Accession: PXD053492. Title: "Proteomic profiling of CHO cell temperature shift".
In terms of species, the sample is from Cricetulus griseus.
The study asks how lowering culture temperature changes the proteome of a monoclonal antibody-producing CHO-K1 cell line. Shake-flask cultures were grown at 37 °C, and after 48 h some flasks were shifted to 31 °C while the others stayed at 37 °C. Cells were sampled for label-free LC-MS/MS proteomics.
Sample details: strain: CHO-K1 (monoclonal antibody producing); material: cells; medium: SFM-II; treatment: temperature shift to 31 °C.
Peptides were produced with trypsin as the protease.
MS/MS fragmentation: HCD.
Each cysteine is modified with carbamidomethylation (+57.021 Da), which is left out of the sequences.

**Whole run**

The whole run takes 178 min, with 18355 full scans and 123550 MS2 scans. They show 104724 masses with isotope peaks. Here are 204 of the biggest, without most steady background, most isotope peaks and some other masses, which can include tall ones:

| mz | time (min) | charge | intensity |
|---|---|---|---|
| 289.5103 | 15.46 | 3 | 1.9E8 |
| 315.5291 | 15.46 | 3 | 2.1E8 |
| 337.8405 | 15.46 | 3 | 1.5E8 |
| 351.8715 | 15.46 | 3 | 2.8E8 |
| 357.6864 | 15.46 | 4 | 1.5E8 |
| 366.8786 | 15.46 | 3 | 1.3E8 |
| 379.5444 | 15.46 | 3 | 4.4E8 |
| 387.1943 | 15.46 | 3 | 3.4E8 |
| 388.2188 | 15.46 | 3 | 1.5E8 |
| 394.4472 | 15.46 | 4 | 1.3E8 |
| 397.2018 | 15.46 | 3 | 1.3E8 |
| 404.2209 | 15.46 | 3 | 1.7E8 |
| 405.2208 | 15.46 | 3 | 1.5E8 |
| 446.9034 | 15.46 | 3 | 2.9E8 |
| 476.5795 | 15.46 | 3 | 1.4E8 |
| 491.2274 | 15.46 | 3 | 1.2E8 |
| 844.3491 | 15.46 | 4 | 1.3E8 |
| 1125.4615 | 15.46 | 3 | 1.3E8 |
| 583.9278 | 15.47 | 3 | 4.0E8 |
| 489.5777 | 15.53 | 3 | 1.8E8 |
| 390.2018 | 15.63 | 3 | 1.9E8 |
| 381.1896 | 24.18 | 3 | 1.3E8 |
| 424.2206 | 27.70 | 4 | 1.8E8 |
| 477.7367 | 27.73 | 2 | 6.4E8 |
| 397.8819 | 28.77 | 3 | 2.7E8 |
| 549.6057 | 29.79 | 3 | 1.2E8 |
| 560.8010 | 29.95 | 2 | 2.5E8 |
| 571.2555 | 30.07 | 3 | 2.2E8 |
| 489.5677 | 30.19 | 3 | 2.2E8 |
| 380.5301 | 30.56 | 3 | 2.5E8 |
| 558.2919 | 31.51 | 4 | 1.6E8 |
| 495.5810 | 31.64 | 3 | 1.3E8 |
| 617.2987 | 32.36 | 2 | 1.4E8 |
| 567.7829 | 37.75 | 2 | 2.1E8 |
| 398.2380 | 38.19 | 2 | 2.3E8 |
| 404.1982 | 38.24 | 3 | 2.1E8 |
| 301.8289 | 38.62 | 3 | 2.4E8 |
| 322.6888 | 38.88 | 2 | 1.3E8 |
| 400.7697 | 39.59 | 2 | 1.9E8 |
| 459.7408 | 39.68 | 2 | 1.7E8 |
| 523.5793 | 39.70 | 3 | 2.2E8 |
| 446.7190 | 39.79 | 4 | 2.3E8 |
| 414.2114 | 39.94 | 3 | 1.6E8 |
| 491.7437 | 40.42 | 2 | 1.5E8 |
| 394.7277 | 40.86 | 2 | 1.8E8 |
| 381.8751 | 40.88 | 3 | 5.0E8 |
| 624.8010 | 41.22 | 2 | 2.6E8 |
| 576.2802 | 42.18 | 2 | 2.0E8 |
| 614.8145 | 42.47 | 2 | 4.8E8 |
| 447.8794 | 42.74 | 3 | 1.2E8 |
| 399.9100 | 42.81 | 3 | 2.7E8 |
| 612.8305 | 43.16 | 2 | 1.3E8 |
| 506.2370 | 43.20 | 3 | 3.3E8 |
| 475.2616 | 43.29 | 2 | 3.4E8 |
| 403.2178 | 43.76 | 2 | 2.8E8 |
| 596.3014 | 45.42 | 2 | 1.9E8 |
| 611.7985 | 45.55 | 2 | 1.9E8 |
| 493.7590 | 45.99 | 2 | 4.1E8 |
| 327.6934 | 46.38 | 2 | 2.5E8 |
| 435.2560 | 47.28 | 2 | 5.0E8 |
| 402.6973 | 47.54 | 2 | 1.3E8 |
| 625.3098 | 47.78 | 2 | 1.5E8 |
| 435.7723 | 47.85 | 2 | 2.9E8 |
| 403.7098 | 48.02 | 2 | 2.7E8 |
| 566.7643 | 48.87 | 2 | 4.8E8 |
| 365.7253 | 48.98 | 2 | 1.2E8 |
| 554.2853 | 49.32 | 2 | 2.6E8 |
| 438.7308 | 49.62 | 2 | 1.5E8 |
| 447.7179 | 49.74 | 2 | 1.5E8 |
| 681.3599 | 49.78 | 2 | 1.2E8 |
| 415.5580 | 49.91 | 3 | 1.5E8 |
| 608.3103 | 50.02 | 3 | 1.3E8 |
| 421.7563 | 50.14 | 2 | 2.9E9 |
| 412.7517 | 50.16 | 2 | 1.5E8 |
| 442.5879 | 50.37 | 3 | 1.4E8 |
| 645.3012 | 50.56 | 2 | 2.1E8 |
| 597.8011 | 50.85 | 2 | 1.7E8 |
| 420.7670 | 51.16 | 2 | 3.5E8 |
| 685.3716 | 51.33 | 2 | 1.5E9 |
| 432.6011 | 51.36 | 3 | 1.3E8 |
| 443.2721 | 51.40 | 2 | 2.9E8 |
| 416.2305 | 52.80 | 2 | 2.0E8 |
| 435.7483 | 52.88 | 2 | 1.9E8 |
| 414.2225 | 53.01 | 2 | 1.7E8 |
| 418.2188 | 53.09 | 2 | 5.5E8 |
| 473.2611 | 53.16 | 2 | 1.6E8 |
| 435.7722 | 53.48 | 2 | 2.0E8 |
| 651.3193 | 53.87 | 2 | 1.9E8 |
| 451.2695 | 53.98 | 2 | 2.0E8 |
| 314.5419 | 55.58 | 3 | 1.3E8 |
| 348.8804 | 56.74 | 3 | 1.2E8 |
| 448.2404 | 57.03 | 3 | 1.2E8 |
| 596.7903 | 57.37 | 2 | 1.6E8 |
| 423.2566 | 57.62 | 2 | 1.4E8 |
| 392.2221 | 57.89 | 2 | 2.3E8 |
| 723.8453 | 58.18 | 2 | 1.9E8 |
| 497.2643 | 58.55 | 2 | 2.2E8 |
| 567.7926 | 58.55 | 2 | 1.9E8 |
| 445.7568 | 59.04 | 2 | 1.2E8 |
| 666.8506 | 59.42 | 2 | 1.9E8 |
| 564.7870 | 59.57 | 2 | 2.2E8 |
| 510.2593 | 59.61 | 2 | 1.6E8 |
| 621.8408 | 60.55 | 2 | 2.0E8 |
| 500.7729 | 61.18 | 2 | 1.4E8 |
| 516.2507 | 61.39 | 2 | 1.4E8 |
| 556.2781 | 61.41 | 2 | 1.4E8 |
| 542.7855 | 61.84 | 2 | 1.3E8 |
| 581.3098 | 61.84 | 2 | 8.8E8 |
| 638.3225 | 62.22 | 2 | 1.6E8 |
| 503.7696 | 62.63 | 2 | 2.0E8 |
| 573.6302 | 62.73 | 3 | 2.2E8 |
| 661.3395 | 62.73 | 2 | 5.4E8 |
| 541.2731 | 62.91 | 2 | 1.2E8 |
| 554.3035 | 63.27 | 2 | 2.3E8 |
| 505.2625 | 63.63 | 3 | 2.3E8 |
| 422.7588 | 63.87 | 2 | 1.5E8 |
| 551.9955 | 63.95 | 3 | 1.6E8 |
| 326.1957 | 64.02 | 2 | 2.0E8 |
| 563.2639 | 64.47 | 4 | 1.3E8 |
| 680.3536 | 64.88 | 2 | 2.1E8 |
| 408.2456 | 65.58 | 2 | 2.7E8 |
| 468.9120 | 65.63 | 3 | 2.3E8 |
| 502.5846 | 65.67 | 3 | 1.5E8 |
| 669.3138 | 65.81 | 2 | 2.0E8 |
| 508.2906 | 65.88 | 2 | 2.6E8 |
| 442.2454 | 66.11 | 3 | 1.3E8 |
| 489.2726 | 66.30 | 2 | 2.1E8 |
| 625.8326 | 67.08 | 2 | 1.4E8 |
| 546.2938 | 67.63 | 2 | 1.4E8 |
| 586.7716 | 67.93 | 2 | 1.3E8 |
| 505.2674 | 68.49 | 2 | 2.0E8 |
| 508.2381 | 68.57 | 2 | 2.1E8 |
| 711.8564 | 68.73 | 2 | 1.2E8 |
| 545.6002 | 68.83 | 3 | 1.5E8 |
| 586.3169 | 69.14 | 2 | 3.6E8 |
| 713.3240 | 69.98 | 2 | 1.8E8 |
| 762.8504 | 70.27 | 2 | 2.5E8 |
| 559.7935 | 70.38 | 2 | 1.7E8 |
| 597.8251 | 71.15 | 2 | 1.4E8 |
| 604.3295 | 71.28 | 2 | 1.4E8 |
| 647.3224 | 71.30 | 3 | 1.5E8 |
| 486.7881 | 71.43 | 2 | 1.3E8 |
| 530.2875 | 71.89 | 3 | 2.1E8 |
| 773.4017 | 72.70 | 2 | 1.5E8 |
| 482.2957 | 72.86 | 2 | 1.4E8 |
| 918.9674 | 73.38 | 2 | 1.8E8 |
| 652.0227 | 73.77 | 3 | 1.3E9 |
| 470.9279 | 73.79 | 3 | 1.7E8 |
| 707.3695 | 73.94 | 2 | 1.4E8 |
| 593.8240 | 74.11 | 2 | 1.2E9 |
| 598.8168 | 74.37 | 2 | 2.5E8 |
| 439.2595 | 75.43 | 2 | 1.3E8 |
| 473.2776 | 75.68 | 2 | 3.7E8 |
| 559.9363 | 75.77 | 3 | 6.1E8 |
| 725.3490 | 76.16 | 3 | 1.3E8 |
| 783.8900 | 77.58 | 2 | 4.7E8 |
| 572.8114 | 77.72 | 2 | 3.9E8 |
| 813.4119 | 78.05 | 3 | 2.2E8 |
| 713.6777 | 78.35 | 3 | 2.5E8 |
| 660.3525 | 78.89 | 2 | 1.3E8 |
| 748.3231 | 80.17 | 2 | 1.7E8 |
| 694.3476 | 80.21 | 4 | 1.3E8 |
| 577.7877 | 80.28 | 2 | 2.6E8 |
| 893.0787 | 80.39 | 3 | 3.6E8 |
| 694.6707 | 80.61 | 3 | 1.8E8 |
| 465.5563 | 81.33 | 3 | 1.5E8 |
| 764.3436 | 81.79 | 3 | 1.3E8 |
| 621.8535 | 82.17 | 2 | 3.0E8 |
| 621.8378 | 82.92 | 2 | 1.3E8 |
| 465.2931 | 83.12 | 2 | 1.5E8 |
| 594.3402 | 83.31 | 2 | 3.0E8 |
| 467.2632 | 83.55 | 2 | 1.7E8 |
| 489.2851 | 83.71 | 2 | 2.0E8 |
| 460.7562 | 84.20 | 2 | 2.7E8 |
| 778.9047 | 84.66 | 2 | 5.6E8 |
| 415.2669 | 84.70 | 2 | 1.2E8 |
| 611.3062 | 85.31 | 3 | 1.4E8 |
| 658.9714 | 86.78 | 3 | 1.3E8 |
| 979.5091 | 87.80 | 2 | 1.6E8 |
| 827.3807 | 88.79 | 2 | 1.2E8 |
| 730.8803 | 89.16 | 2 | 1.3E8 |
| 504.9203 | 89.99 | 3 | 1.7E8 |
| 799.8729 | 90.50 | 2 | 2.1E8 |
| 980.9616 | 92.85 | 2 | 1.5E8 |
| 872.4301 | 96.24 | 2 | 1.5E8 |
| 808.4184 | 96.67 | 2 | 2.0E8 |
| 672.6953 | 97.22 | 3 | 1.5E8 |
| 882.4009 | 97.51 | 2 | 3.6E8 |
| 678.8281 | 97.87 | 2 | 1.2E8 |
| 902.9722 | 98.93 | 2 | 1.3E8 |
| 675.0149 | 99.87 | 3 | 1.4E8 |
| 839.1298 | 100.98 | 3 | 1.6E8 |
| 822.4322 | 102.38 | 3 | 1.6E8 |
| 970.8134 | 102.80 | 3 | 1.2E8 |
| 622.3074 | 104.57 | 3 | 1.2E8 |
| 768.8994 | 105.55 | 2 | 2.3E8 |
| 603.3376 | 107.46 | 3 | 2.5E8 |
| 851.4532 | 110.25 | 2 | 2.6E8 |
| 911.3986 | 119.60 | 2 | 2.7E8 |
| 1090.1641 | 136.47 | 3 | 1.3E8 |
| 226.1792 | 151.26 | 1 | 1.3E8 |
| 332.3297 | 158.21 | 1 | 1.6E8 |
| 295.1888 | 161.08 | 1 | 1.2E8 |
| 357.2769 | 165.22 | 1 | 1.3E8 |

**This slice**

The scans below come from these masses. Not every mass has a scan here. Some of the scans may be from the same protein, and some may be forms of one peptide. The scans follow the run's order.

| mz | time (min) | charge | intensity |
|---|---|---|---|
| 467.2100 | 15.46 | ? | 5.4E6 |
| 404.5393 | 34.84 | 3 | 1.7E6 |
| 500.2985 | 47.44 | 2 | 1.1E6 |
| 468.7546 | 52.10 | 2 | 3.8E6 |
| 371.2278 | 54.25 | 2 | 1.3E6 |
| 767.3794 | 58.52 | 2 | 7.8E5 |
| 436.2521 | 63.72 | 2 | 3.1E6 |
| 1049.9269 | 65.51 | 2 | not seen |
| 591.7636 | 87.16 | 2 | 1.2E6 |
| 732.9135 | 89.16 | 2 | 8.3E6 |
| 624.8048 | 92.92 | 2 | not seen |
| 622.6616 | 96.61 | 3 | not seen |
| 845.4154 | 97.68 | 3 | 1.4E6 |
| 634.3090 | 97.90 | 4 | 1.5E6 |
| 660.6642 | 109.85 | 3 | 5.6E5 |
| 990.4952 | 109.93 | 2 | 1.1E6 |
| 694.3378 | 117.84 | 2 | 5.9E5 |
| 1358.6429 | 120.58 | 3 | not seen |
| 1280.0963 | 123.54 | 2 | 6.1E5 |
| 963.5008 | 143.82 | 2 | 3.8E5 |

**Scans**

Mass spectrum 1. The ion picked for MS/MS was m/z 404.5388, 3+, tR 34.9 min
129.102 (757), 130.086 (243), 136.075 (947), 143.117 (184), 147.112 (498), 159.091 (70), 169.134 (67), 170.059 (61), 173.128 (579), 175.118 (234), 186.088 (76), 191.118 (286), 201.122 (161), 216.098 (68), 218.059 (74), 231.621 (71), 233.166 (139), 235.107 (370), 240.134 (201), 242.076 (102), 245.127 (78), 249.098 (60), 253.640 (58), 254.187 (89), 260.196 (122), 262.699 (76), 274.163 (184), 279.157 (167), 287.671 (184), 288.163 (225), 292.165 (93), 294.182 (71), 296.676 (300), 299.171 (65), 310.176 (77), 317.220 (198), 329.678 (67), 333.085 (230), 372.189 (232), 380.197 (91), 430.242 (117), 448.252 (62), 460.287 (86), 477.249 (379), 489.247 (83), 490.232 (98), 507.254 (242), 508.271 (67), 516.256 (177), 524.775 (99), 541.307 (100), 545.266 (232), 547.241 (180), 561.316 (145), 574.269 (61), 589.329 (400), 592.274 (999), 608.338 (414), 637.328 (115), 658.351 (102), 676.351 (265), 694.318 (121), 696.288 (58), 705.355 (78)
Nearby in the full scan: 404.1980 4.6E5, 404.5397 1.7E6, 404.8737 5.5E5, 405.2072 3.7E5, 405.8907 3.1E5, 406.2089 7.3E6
Candidate sequences: {"YKNTLDCGLK": "high, 99%"}
Fragment ions: y1-H2O+ (129.102), y1-NH3+ (130.086), Y immonium (136.075), y1+ (147.112), b4-H2O++ (245.127), y2+ (260.196), b2+ (292.165), y3+ (317.220), DCG internal (333.085), y4+ (477.249), b4-H2O+ (489.247), b4-NH3+ (490.232), b4+ (507.254), y9-NH3++ (516.256), y9++ (524.775), y5-H2O+ (574.269), y5+ (592.274), y6+ (705.355)

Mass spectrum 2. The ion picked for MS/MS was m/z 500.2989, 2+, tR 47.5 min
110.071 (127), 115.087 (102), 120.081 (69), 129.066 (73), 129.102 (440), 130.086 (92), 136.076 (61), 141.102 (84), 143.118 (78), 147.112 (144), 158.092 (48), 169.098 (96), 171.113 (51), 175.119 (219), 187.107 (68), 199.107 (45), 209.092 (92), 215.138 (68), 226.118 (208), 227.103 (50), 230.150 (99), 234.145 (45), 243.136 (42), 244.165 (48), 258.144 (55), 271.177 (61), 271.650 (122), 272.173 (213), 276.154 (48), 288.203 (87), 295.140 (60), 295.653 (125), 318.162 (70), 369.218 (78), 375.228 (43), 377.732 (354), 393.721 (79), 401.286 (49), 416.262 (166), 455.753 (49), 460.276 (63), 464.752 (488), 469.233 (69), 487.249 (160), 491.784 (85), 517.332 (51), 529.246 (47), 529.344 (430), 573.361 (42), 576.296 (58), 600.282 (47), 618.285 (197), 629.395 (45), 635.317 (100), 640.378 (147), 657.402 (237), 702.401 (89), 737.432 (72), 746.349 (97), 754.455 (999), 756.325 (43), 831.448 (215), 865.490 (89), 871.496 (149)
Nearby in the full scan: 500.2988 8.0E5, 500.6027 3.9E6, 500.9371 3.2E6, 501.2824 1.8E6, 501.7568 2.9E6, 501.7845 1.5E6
Candidate sequences: {"KNQLDLLR": "fairly high, 90%"}
Fragment ions: y1-NH3+ (158.092), y1+ (175.119), b2-NH3+ (226.118), y2-NH3+ (271.177), y2+ (288.203), y3+ (401.286), parent-NH3++ (491.784), y5+ (629.395), y7+ (871.496)
Likely co-fragmented peptide: TKEAGMQPQLQIR (3+, m/z 500.60): b2+ (230.150), y3+ (416.262), b5+ (487.249), y4+ (529.344), y5+ (657.402), b7+ (746.349), y6+ (754.455)

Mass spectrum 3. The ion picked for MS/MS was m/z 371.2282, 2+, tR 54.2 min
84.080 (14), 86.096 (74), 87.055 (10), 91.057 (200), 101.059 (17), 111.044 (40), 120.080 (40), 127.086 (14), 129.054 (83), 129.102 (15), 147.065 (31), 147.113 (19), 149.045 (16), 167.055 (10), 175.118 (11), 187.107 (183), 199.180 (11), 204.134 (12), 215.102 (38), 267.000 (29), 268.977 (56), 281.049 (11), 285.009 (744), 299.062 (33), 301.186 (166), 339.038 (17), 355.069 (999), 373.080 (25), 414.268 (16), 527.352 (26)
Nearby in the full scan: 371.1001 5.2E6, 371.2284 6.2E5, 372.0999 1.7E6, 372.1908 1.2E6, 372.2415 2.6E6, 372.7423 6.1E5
Candidate sequences: {"DVLIPGK": "high, 98%"}
Fragment ions: K-NH3 immonium (84.080), L/I immonium (86.096), y1-H2O+ (129.102), y1+ (147.113), a2+ (187.107), y2+ (204.134), b2+ (215.102), y3+ (301.186), y4+ (414.268), y5+ (527.352)

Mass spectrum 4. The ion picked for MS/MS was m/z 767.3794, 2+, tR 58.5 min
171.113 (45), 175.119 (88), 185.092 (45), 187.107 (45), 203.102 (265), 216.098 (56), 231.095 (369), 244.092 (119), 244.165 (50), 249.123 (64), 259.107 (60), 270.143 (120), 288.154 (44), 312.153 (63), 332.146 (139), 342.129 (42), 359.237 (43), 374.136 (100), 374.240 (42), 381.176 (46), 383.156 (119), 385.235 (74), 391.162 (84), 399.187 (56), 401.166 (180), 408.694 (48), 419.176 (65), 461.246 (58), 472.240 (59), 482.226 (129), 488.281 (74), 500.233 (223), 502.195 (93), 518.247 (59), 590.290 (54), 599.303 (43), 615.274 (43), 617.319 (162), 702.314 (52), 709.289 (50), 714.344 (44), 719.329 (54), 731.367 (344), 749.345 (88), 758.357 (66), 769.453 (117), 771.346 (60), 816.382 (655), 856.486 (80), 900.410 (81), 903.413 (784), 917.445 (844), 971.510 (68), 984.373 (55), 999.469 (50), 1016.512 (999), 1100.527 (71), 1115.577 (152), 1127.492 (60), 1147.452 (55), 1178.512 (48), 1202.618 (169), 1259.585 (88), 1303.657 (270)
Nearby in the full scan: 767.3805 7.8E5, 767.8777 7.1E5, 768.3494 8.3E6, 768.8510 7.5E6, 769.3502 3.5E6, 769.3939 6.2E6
Candidate sequences: {"TETSVVWNNEQVK": "high, 99%"}
Fragment ions: SV internal (187.107), a2+ (203.102), NE-CO internal (216.098), b2+ (231.095), NE internal (244.092), TSV-H2O internal (270.143), TSV internal (288.154), b3+ (332.146), y3+ (374.240), b4-H2O+ (401.166), b4+ (419.176), b5-H2O+ (500.233), b5+ (518.247), b6-H2O+ (599.303), b6+ (617.319), y6-NH3+ (714.344), y6+ (731.367), b8-NH3+ (900.410), b8+ (917.445), y8+ (1016.512), y9+ (1115.577), y10+ (1202.618), y11+ (1303.657)

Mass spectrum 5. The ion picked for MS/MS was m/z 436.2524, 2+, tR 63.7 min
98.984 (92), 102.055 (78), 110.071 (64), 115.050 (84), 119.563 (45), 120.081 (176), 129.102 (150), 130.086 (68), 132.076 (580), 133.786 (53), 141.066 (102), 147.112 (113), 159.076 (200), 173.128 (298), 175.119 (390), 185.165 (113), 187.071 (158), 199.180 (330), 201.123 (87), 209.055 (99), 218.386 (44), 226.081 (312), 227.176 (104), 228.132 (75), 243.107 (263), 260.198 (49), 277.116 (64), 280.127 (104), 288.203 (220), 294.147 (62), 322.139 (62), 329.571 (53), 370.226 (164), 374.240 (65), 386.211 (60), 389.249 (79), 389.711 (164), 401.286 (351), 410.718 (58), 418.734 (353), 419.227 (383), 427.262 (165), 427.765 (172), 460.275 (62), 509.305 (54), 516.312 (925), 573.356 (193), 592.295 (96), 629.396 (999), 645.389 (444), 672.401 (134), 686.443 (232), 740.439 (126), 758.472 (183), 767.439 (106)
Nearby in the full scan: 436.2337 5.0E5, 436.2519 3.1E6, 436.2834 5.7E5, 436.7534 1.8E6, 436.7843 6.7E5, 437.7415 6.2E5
Relative to scan 2, this peptide measures about 128.09 Da lighter. The peaks in common include scan 2's y1+, y2+, y3+ and y5+.
Candidate sequences: {"NQLDLLR": "high, 99%"}
Fragment ions: y1+ (175.119), b2-NH3+ (226.081), b2+ (243.107), y2+ (288.203), y6-H2O++ (370.226), y3+ (401.286), y4+ (516.312), y5+ (629.396)

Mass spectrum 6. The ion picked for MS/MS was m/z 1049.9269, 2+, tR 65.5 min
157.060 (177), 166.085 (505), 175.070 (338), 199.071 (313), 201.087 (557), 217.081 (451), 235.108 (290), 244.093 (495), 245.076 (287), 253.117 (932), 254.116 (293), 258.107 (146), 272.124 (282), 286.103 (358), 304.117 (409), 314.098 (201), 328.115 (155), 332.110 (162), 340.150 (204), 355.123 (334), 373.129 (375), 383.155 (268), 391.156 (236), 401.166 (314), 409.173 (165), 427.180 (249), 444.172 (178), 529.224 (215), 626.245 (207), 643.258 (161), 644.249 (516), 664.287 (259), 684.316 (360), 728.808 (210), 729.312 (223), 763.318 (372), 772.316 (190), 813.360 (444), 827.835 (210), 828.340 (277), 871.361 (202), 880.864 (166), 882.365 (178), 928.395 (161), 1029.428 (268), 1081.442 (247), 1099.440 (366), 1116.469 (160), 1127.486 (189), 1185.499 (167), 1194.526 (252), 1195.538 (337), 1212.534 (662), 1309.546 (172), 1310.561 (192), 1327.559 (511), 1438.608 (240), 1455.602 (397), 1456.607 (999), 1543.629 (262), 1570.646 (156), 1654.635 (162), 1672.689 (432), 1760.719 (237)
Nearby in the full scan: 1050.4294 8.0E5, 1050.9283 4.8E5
Candidate sequences: {"EAAEQDPDKDIDESESSSF": "high, 99%"}
Fragment ions: SS-H2O internal (157.060), y1+ (166.085), SS internal (175.070), ES-H2O internal (199.071), b2+ (201.087), ES internal (217.081), y2-H2O+ (235.108), QD internal (244.093), DE internal (245.076), y2+ (253.117), b3-H2O+ (254.116), EQ internal (258.107), b3+ (272.124), DES-H2O internal (314.098), DPD internal (328.115), DES internal (332.110), y3+ (340.150), b4-H2O+ (383.155), b4+ (401.166), y4-H2O+ (409.173), y4+ (427.180), AEQD internal (444.172), b5+ (529.224), b6-H2O+ (626.245), y6+ (643.258), b6+ (644.249), b12++ (664.287), PDKDID internal (684.316), b13++ (728.808), b13++ 13C (729.312), b14-H2O++ (763.318), b14++ (772.316), b15-H2O++ (827.835), b15-NH3++ (828.340), b16-H2O++ (871.361), b10-H2O+ (1081.442), b10+ (1099.440), b11-H2O+ (1194.526), b11-H2O+ 13C (1195.538), b11+ (1212.534), b12-H2O+ (1309.546), b12+ (1327.559), b13-H2O+ (1438.608), y13+ (1455.602), b13+ (1456.607), b14+ (1543.629), y14+ (1570.646), b15+ (1672.689)

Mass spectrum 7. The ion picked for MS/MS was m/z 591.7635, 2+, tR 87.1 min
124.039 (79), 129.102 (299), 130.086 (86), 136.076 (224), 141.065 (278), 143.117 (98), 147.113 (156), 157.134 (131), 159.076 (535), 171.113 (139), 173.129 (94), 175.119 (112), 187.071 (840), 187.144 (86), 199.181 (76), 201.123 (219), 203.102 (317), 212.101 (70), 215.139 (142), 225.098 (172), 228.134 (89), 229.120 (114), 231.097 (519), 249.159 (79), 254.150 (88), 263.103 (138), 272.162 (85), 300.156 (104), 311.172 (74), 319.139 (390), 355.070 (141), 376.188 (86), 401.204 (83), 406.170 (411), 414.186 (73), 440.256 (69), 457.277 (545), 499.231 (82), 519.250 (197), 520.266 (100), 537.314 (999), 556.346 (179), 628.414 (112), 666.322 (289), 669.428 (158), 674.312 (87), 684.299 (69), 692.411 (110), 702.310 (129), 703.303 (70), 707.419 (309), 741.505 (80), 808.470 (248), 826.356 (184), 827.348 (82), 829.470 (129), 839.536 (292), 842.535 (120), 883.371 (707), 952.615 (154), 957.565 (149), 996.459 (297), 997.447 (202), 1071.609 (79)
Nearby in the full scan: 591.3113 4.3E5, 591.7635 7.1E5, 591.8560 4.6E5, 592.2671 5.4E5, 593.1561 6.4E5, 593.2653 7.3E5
Candidate sequences: {"GELGCFLSHY": "high, 99%"}
Fragment ions: Y immonium (136.076), a2+ (159.076), b2+ (187.071), a3+ (272.162), b3+ (300.156), y2+ (319.139), y3+ (406.170), y4+ (519.250), y5+ (666.322), y6+ (826.356), y7+ (883.371), y8+ (996.459)

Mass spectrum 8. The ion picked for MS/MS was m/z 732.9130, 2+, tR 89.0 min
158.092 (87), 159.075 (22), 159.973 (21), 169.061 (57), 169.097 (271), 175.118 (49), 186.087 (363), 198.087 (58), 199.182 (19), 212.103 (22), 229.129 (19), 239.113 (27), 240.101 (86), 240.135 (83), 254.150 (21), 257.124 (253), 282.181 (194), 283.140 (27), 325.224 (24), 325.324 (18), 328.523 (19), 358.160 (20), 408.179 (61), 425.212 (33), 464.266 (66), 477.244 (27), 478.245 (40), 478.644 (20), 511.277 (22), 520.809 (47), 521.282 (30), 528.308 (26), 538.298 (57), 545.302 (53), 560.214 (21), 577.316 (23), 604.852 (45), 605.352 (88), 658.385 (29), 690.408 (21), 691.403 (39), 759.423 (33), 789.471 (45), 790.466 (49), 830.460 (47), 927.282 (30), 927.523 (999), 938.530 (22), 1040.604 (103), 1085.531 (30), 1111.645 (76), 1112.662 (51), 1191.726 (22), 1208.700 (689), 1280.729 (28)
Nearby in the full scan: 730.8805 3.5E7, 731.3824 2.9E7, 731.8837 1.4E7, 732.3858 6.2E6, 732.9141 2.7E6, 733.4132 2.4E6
Candidate sequences: {"NAAPALPATLGALER": "high, 99%"}
Fragment ions: a2+ (158.092), b2-NH3+ (169.061), AP internal (169.097), y1+ (175.118), b2+ (186.087), a3+ (229.129), b3-H2O+ (239.113), b3-NH3+ (240.101), AAP internal (240.135), b3+ (257.124), PAL internal (282.181), b5+ (425.212), y9++ (464.266), y10++ (520.809), b6+ (538.298), y5+ (545.302), y12++ (604.852), y6+ (658.385), y9+ (927.523), y10+ (1040.604), y11+ (1111.645), y12+ (1208.700)

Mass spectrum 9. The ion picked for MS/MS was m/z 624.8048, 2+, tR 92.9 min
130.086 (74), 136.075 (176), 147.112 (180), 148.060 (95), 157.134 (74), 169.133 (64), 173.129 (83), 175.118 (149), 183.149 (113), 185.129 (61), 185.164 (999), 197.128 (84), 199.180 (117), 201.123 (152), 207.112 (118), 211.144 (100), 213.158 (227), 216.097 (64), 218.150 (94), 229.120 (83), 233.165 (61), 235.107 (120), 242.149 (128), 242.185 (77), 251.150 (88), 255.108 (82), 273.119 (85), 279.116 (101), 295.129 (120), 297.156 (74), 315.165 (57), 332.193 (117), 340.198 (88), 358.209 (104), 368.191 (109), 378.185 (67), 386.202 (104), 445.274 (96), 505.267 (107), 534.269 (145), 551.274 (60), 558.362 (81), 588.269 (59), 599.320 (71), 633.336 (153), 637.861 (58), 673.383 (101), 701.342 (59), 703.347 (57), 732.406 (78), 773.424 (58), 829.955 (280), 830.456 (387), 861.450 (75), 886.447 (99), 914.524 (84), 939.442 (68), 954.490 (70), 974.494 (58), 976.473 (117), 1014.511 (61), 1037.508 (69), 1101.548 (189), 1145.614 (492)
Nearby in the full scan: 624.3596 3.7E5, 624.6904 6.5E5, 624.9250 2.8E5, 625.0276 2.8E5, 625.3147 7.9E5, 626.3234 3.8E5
Candidate sequences: {"FSQMLHPIFE": "low, 55%"}
Fragment ions: y1+ (148.060), a2+ (207.112), b2+ (235.107), y2+ (295.129), y4+ (505.267), b9++ (551.274), y7+ (886.447), b8+ (954.490), y8+ (1014.511), b9+ (1101.548)

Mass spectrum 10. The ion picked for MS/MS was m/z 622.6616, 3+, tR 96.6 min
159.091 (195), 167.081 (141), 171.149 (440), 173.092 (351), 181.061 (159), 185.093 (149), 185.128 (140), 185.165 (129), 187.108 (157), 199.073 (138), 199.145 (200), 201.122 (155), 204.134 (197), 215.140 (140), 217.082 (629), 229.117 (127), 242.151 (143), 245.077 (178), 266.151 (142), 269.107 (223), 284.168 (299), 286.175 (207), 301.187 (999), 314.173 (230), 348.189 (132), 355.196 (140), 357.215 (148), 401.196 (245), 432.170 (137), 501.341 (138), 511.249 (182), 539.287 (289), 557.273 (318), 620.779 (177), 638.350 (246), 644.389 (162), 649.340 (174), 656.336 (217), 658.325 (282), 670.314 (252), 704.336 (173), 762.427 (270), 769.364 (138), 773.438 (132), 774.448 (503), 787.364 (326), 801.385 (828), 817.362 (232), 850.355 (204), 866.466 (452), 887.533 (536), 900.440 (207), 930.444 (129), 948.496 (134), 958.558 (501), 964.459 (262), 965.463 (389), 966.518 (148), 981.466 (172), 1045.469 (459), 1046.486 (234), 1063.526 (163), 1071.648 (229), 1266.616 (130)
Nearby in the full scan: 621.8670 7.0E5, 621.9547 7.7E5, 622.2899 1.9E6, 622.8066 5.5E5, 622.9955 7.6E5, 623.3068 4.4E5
Candidate sequences: {"HMYVFGDFKDVLIPGK": "medium, 65%", "KNPQAVLDVLEFYNSK as its M+1 isotope": "very low, 5%"}
More than one peptide fits the precursor and some of the fragments.
Fragment ions (best match): y2-NH3+ (187.108), y2+ (204.134), b2+ (269.107), y3+ (301.187), b3+ (432.170), b10++ (620.779), b11++ (670.314), b7+ (850.355)
Likely co-fragmented peptide: DEPSVAAMVYPFTGDHK (3+, m/z 621.95): b2+ (245.077), y6+ (704.336), y7+ (801.385), y8+ (964.459), y9+ (1063.526)

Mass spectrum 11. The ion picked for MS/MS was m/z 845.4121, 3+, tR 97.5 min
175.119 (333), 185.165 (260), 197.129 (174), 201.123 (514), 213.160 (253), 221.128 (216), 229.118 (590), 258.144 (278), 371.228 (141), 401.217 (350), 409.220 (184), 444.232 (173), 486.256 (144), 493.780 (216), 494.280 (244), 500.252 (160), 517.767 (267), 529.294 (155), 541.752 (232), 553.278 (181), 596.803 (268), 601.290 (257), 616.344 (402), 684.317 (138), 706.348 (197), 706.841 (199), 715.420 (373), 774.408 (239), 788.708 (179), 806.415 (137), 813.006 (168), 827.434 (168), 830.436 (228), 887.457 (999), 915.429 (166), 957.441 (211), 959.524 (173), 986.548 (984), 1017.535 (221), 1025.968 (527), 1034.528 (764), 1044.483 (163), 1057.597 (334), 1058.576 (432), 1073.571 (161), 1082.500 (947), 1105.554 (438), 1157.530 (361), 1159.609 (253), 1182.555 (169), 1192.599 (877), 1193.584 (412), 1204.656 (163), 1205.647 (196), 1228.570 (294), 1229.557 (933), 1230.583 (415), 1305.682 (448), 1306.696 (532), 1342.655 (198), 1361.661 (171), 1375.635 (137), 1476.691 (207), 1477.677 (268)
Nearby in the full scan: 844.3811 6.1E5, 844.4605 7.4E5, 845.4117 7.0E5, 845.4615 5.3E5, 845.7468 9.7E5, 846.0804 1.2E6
Candidate sequences: {"VASILHDDCAFLSAFGDVSKPER": "high, 99%"}
Fragment ions: y1+ (175.119), SI internal (201.123), b3+ (258.144), b4+ (371.228), y3+ (401.217), y8++ (444.232), y9++ (517.767), b10++ (541.752), y10++ (553.278), y11++ (596.803), y5+ (616.344), b13-H2O++ (706.348), y6+ (715.420), y7+ (830.436), y8+ (887.457), y17++ (957.441), y18++ (1025.968), y9+ (1034.528), b10+ (1082.500), y10+ (1105.554), y21++ (1182.555), y11+ (1192.599), b11+ (1229.557), y12+ (1305.682), y12+ 13C (1306.696), b12+ (1342.655)

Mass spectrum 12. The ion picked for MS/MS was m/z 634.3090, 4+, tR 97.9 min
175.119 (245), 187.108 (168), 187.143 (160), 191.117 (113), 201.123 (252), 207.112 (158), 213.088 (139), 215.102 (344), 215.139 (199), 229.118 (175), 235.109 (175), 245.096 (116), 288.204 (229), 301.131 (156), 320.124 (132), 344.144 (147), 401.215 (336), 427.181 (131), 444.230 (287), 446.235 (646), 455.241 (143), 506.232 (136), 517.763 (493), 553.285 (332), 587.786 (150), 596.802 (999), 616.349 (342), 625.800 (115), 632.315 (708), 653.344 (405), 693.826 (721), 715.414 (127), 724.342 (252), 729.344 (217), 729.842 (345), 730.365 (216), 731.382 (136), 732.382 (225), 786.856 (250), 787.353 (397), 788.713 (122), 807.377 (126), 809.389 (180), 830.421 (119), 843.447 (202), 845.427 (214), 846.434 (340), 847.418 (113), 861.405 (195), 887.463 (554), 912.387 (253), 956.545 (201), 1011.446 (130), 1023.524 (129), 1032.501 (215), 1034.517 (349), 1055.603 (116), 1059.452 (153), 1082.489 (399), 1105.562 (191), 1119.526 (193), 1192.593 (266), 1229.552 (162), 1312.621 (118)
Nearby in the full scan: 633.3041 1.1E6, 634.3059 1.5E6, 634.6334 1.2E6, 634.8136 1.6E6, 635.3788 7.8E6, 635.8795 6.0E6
The same neutral mass as scan 11, at another charge and at about the same time. The peaks in common include scan 11's y8+, y8++, y9+, y9++, y10+, y10++, y11+ and y11++.
Candidate sequences: {"VASILHDDCAFLSAFGDVSKPER": "high, 99%"}
Fragment ions: y1+ (175.119), FGD internal (320.124), y3+ (401.215), y8++ (444.230), b9++ (506.232), y9++ (517.763), y10++ (553.285), y11-H2O++ (587.786), y11++ (596.802), y5+ (616.349), y12++ (653.344), y6+ (715.414), y21+++ (788.713), y7+ (830.421), y8+ (887.463), b9+ (1011.446), y9+ (1034.517), b10+ (1082.489), y10+ (1105.562), y11+ (1192.593), b11+ (1229.552)
Likely co-fragmented peptide: FSWNVWPSSR (2+, m/z 633.30): b2+ (235.109), y4+ (446.235), y5+ (632.315), y6+ (731.382), y7+ (845.427)

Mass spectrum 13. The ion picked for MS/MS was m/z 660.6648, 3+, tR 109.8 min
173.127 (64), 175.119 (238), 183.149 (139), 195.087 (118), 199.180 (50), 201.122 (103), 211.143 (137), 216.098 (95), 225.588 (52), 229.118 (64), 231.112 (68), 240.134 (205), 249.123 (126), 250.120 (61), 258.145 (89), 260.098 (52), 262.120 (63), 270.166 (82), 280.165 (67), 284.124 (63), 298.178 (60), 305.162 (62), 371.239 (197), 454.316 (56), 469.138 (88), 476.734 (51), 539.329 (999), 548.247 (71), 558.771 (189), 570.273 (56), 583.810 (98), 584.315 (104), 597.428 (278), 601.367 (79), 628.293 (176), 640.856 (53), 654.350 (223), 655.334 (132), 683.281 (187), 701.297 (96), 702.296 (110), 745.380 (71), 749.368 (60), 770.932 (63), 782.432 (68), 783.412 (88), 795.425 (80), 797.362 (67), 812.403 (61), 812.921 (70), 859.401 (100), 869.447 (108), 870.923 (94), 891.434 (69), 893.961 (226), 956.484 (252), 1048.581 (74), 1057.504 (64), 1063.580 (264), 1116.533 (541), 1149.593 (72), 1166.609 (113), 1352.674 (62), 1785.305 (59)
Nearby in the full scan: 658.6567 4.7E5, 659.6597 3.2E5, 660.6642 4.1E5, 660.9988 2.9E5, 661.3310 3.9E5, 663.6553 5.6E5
Candidate sequences: {"EFFNYLPLSSQDPAPVR": "high, 99%"}
Fragment ions: y1+ (175.119), a2+ (249.123), y5++ (270.166), PLS-H2O internal (280.165), DPA internal (284.124), PLS internal (298.178), y3+ (371.239), y5+ (539.329), y11++ (583.810), y11++ 13C (584.315), PLSSQD internal (628.293), y6+ (654.350), b5-H2O+ (683.281), b5+ (701.297), b6-NH3+ (797.362), y8+ (869.447), y9+ (956.484), y11-NH3+ (1149.593), y11+ (1166.609)

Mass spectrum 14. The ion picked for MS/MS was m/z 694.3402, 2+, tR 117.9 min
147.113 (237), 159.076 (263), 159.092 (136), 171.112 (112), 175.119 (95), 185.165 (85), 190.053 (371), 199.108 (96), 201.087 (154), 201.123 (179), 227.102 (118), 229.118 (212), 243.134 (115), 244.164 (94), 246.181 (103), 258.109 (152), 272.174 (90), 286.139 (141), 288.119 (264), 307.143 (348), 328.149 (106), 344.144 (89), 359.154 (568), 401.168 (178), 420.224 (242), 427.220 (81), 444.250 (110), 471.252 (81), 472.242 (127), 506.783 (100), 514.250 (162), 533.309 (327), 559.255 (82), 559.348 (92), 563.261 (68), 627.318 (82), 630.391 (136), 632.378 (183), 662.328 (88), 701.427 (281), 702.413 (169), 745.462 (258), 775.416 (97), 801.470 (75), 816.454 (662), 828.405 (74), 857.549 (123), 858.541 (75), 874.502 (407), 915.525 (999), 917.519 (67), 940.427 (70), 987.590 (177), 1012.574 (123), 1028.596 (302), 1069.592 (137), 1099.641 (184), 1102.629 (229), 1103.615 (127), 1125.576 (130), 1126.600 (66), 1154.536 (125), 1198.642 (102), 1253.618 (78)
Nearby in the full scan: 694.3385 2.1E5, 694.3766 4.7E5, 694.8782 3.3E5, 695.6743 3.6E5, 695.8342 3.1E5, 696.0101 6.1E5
Candidate sequences: {"(ac)-M(ox)EGPNVEELLAK": "high, 99%"}
Fragment ions: y1+ (147.113), b1+ (190.053), y2-NH3+ (201.123), y9++ (506.783), y6+ (702.413), y7+ (801.470), y8+ (915.525), y9+ (1012.574), y10+ (1069.592), y11+ (1198.642)
Likely co-fragmented peptide: GDLDLELVLLCK (2+, m/z 694.38): b3+ (286.139), y2+ (307.143), b4+ (401.168), b5+ (514.250), y4+ (533.309), y5+ (632.378), y6+ (745.462), y8+ (987.590)

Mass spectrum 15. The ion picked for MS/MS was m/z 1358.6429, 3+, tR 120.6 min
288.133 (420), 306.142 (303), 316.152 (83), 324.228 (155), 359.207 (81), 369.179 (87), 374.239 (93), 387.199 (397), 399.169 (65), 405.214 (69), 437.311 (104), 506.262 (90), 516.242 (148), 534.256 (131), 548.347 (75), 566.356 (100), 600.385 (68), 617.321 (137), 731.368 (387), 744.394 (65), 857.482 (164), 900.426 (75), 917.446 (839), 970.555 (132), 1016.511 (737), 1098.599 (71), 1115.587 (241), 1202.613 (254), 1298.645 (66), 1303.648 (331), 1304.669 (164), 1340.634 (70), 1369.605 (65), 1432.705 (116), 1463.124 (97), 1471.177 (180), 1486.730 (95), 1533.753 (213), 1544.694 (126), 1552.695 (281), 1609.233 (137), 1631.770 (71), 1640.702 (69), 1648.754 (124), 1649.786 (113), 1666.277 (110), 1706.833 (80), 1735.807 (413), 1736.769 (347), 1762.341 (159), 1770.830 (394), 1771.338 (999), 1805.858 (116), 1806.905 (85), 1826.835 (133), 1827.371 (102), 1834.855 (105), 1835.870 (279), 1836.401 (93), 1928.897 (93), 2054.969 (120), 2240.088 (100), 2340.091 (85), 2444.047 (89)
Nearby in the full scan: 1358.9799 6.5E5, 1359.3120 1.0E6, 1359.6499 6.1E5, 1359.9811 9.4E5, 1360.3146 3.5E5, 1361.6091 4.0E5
Compared with scan 4, this peptide measures about 2540.16 Da heavier. Recurring here: scan 4's y3+, y6+, y8+, y9+, y10+ and y11+.
Candidate sequences: {"AFSVEPLLIYPTHYTGDDGYVSDTETSVVWNNEQVK": "high, 99%"}
Fragment ions: b3-H2O+ (288.133), b3+ (306.142), SVE internal (316.152), PLL internal (324.228), y3+ (374.239), b4-H2O+ (387.199), b4+ (405.214), PLLI internal (437.311), a5+ (506.262), b5-H2O+ (516.242), b5+ (534.256), y5+ (617.321), y6+ (731.368), b7+ (744.394), b8+ (857.482), y7-NH3+ (900.426), y7+ (917.446), b9+ (970.555), y8+ (1016.511), y9+ (1115.587), y10+ (1202.613), y11+ (1303.648), y12+ (1432.705), y26++ (1471.177), y13+ (1533.753), y27++ (1552.695), y28++ (1609.233), y14-NH3+ (1631.770), y14+ (1648.754), y15+ (1735.807), y31-NH3++ (1762.341), y31++ (1770.830), y31++ 13C (1771.338), y32-NH3++ (1826.835), y16+ (1834.855), y18+ (2054.969), b20+ (2240.088)

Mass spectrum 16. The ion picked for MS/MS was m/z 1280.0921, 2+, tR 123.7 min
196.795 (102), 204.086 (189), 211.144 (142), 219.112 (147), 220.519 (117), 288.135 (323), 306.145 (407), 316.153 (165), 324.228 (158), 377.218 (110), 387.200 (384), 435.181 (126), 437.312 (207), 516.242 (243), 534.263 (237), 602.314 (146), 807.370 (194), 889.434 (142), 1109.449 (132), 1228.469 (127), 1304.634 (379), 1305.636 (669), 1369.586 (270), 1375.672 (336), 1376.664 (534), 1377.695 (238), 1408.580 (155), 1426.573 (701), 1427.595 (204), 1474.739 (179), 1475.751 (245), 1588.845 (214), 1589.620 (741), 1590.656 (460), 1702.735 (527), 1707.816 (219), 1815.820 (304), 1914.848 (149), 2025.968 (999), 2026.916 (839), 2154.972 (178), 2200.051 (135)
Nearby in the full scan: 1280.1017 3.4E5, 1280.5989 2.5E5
Candidate sequences: {"AFSVEPLLIYPTHYTGDDGYVSD": "fairly high, 90%"}
Fragment ions: PL internal (211.144), b2+ (219.112), b3-H2O+ (288.135), b3+ (306.145), PLL internal (324.228), b4-H2O+ (387.200), PLLI internal (437.312), b5-H2O+ (516.242), b5+ (534.263), y11+ (1228.469), y13-H2O+ (1408.580), y13+ (1426.573), y14+ (1589.620), y15+ (1702.735), y16+ (1815.820), y18+ (2025.968), y19+ (2154.972)

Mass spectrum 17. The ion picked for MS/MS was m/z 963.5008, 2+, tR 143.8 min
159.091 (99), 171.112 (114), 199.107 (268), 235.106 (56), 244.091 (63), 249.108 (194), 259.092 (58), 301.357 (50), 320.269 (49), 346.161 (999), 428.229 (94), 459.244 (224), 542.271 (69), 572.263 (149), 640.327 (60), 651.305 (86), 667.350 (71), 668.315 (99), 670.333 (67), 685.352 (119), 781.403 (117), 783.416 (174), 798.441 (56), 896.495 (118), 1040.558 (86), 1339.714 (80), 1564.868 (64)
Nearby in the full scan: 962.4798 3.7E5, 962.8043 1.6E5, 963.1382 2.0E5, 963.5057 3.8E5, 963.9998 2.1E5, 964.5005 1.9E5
Candidate sequences: {"DNTQLLINQLWQLPTE": "high, 99%"}
Fragment ions: W immonium (159.091), PT-CO internal (171.112), PT internal (199.107), y2+ (249.108), y3+ (346.161), QLW internal (428.229), y4+ (459.244), NQLW internal (542.271), b5+ (572.263), b6-H2O+ (667.350), b6-NH3+ (668.315), b6+ (685.352), b7-NH3+ (781.403), b7+ (798.441), b9+ (1040.558), b11+ (1339.714)

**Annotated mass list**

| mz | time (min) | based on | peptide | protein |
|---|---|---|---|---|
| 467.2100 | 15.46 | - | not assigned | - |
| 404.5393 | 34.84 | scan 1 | YKNTLDCGLK | Slc25a1 |
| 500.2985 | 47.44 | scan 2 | KNQLDLLR | Rrs1 |
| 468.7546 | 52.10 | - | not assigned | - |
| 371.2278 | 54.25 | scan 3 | DVLIPGK | Erp44 |
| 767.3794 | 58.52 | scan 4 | TETSVVWNNEQVK | procollagen galactosyltransferase (A0A8C2MF20) |
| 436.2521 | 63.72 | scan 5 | NQLDLLR | Rrs1 |
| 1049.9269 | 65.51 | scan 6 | EAAEQDPDKDIDESESSSF | Crnkl1 |
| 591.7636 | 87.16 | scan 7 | GELGCFLSHY | procollagen galactosyltransferase (A0A8C2MF20) |
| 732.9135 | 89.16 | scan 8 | NAAPALPATLGALER | procollagen galactosyltransferase (A0A8C2MF20) |
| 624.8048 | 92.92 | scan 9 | FSQMLHPIFE (uncertain) | Erp44, if the peptide is right |
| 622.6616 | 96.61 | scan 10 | HMYVFGDFKDVLIPGK (uncertain) | Erp44, if the peptide is right |
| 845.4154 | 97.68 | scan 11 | VASILHDDCAFLSAFGDVSKPER | Erp44 |
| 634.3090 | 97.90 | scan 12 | VASILHDDCAFLSAFGDVSKPER | Erp44 |
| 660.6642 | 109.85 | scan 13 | EFFNYLPLSSQDPAPVR | Pccb |
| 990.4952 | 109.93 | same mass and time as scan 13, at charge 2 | EFFNYLPLSSQDPAPVR | Pccb |
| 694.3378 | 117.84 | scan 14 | (ac)-M(ox)EGPNVEELLAK | Rrs1 |
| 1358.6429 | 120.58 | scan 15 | AFSVEPLLIYPTHYTGDDGYVSDTETSVVWNNEQVK | procollagen galactosyltransferase (A0A8C2MF20) |
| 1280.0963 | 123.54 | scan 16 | AFSVEPLLIYPTHYTGDDGYVSD | procollagen galactosyltransferase (A0A8C2MF20) |
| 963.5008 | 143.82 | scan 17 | DNTQLLINQLWQLPTE | Rrs1 |

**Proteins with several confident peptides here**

- Scans 2, 5, 14 and 17: 4 peptides of Ribosome biogenesis regulatory protein (Rrs1, A0A8C2LF67). These scans cover residues 1-12, 67-82 and 266-273 of its 365 residues.
- Scans 3, 11 and 12: 2 peptides of Endoplasmic reticulum resident protein 44 (Erp44, A0A8C2MU28). These scans cover residues 181-203 and 337-343 of its 406 residues. Scans 9 and 10 may belong here too.
- Scans 4, 7, 8, 15 and 16: 5 peptides of procollagen galactosyltransferase (A0A8C2MF20). These scans cover residues 56-70, 402-411 and 542-577 of its 616 residues.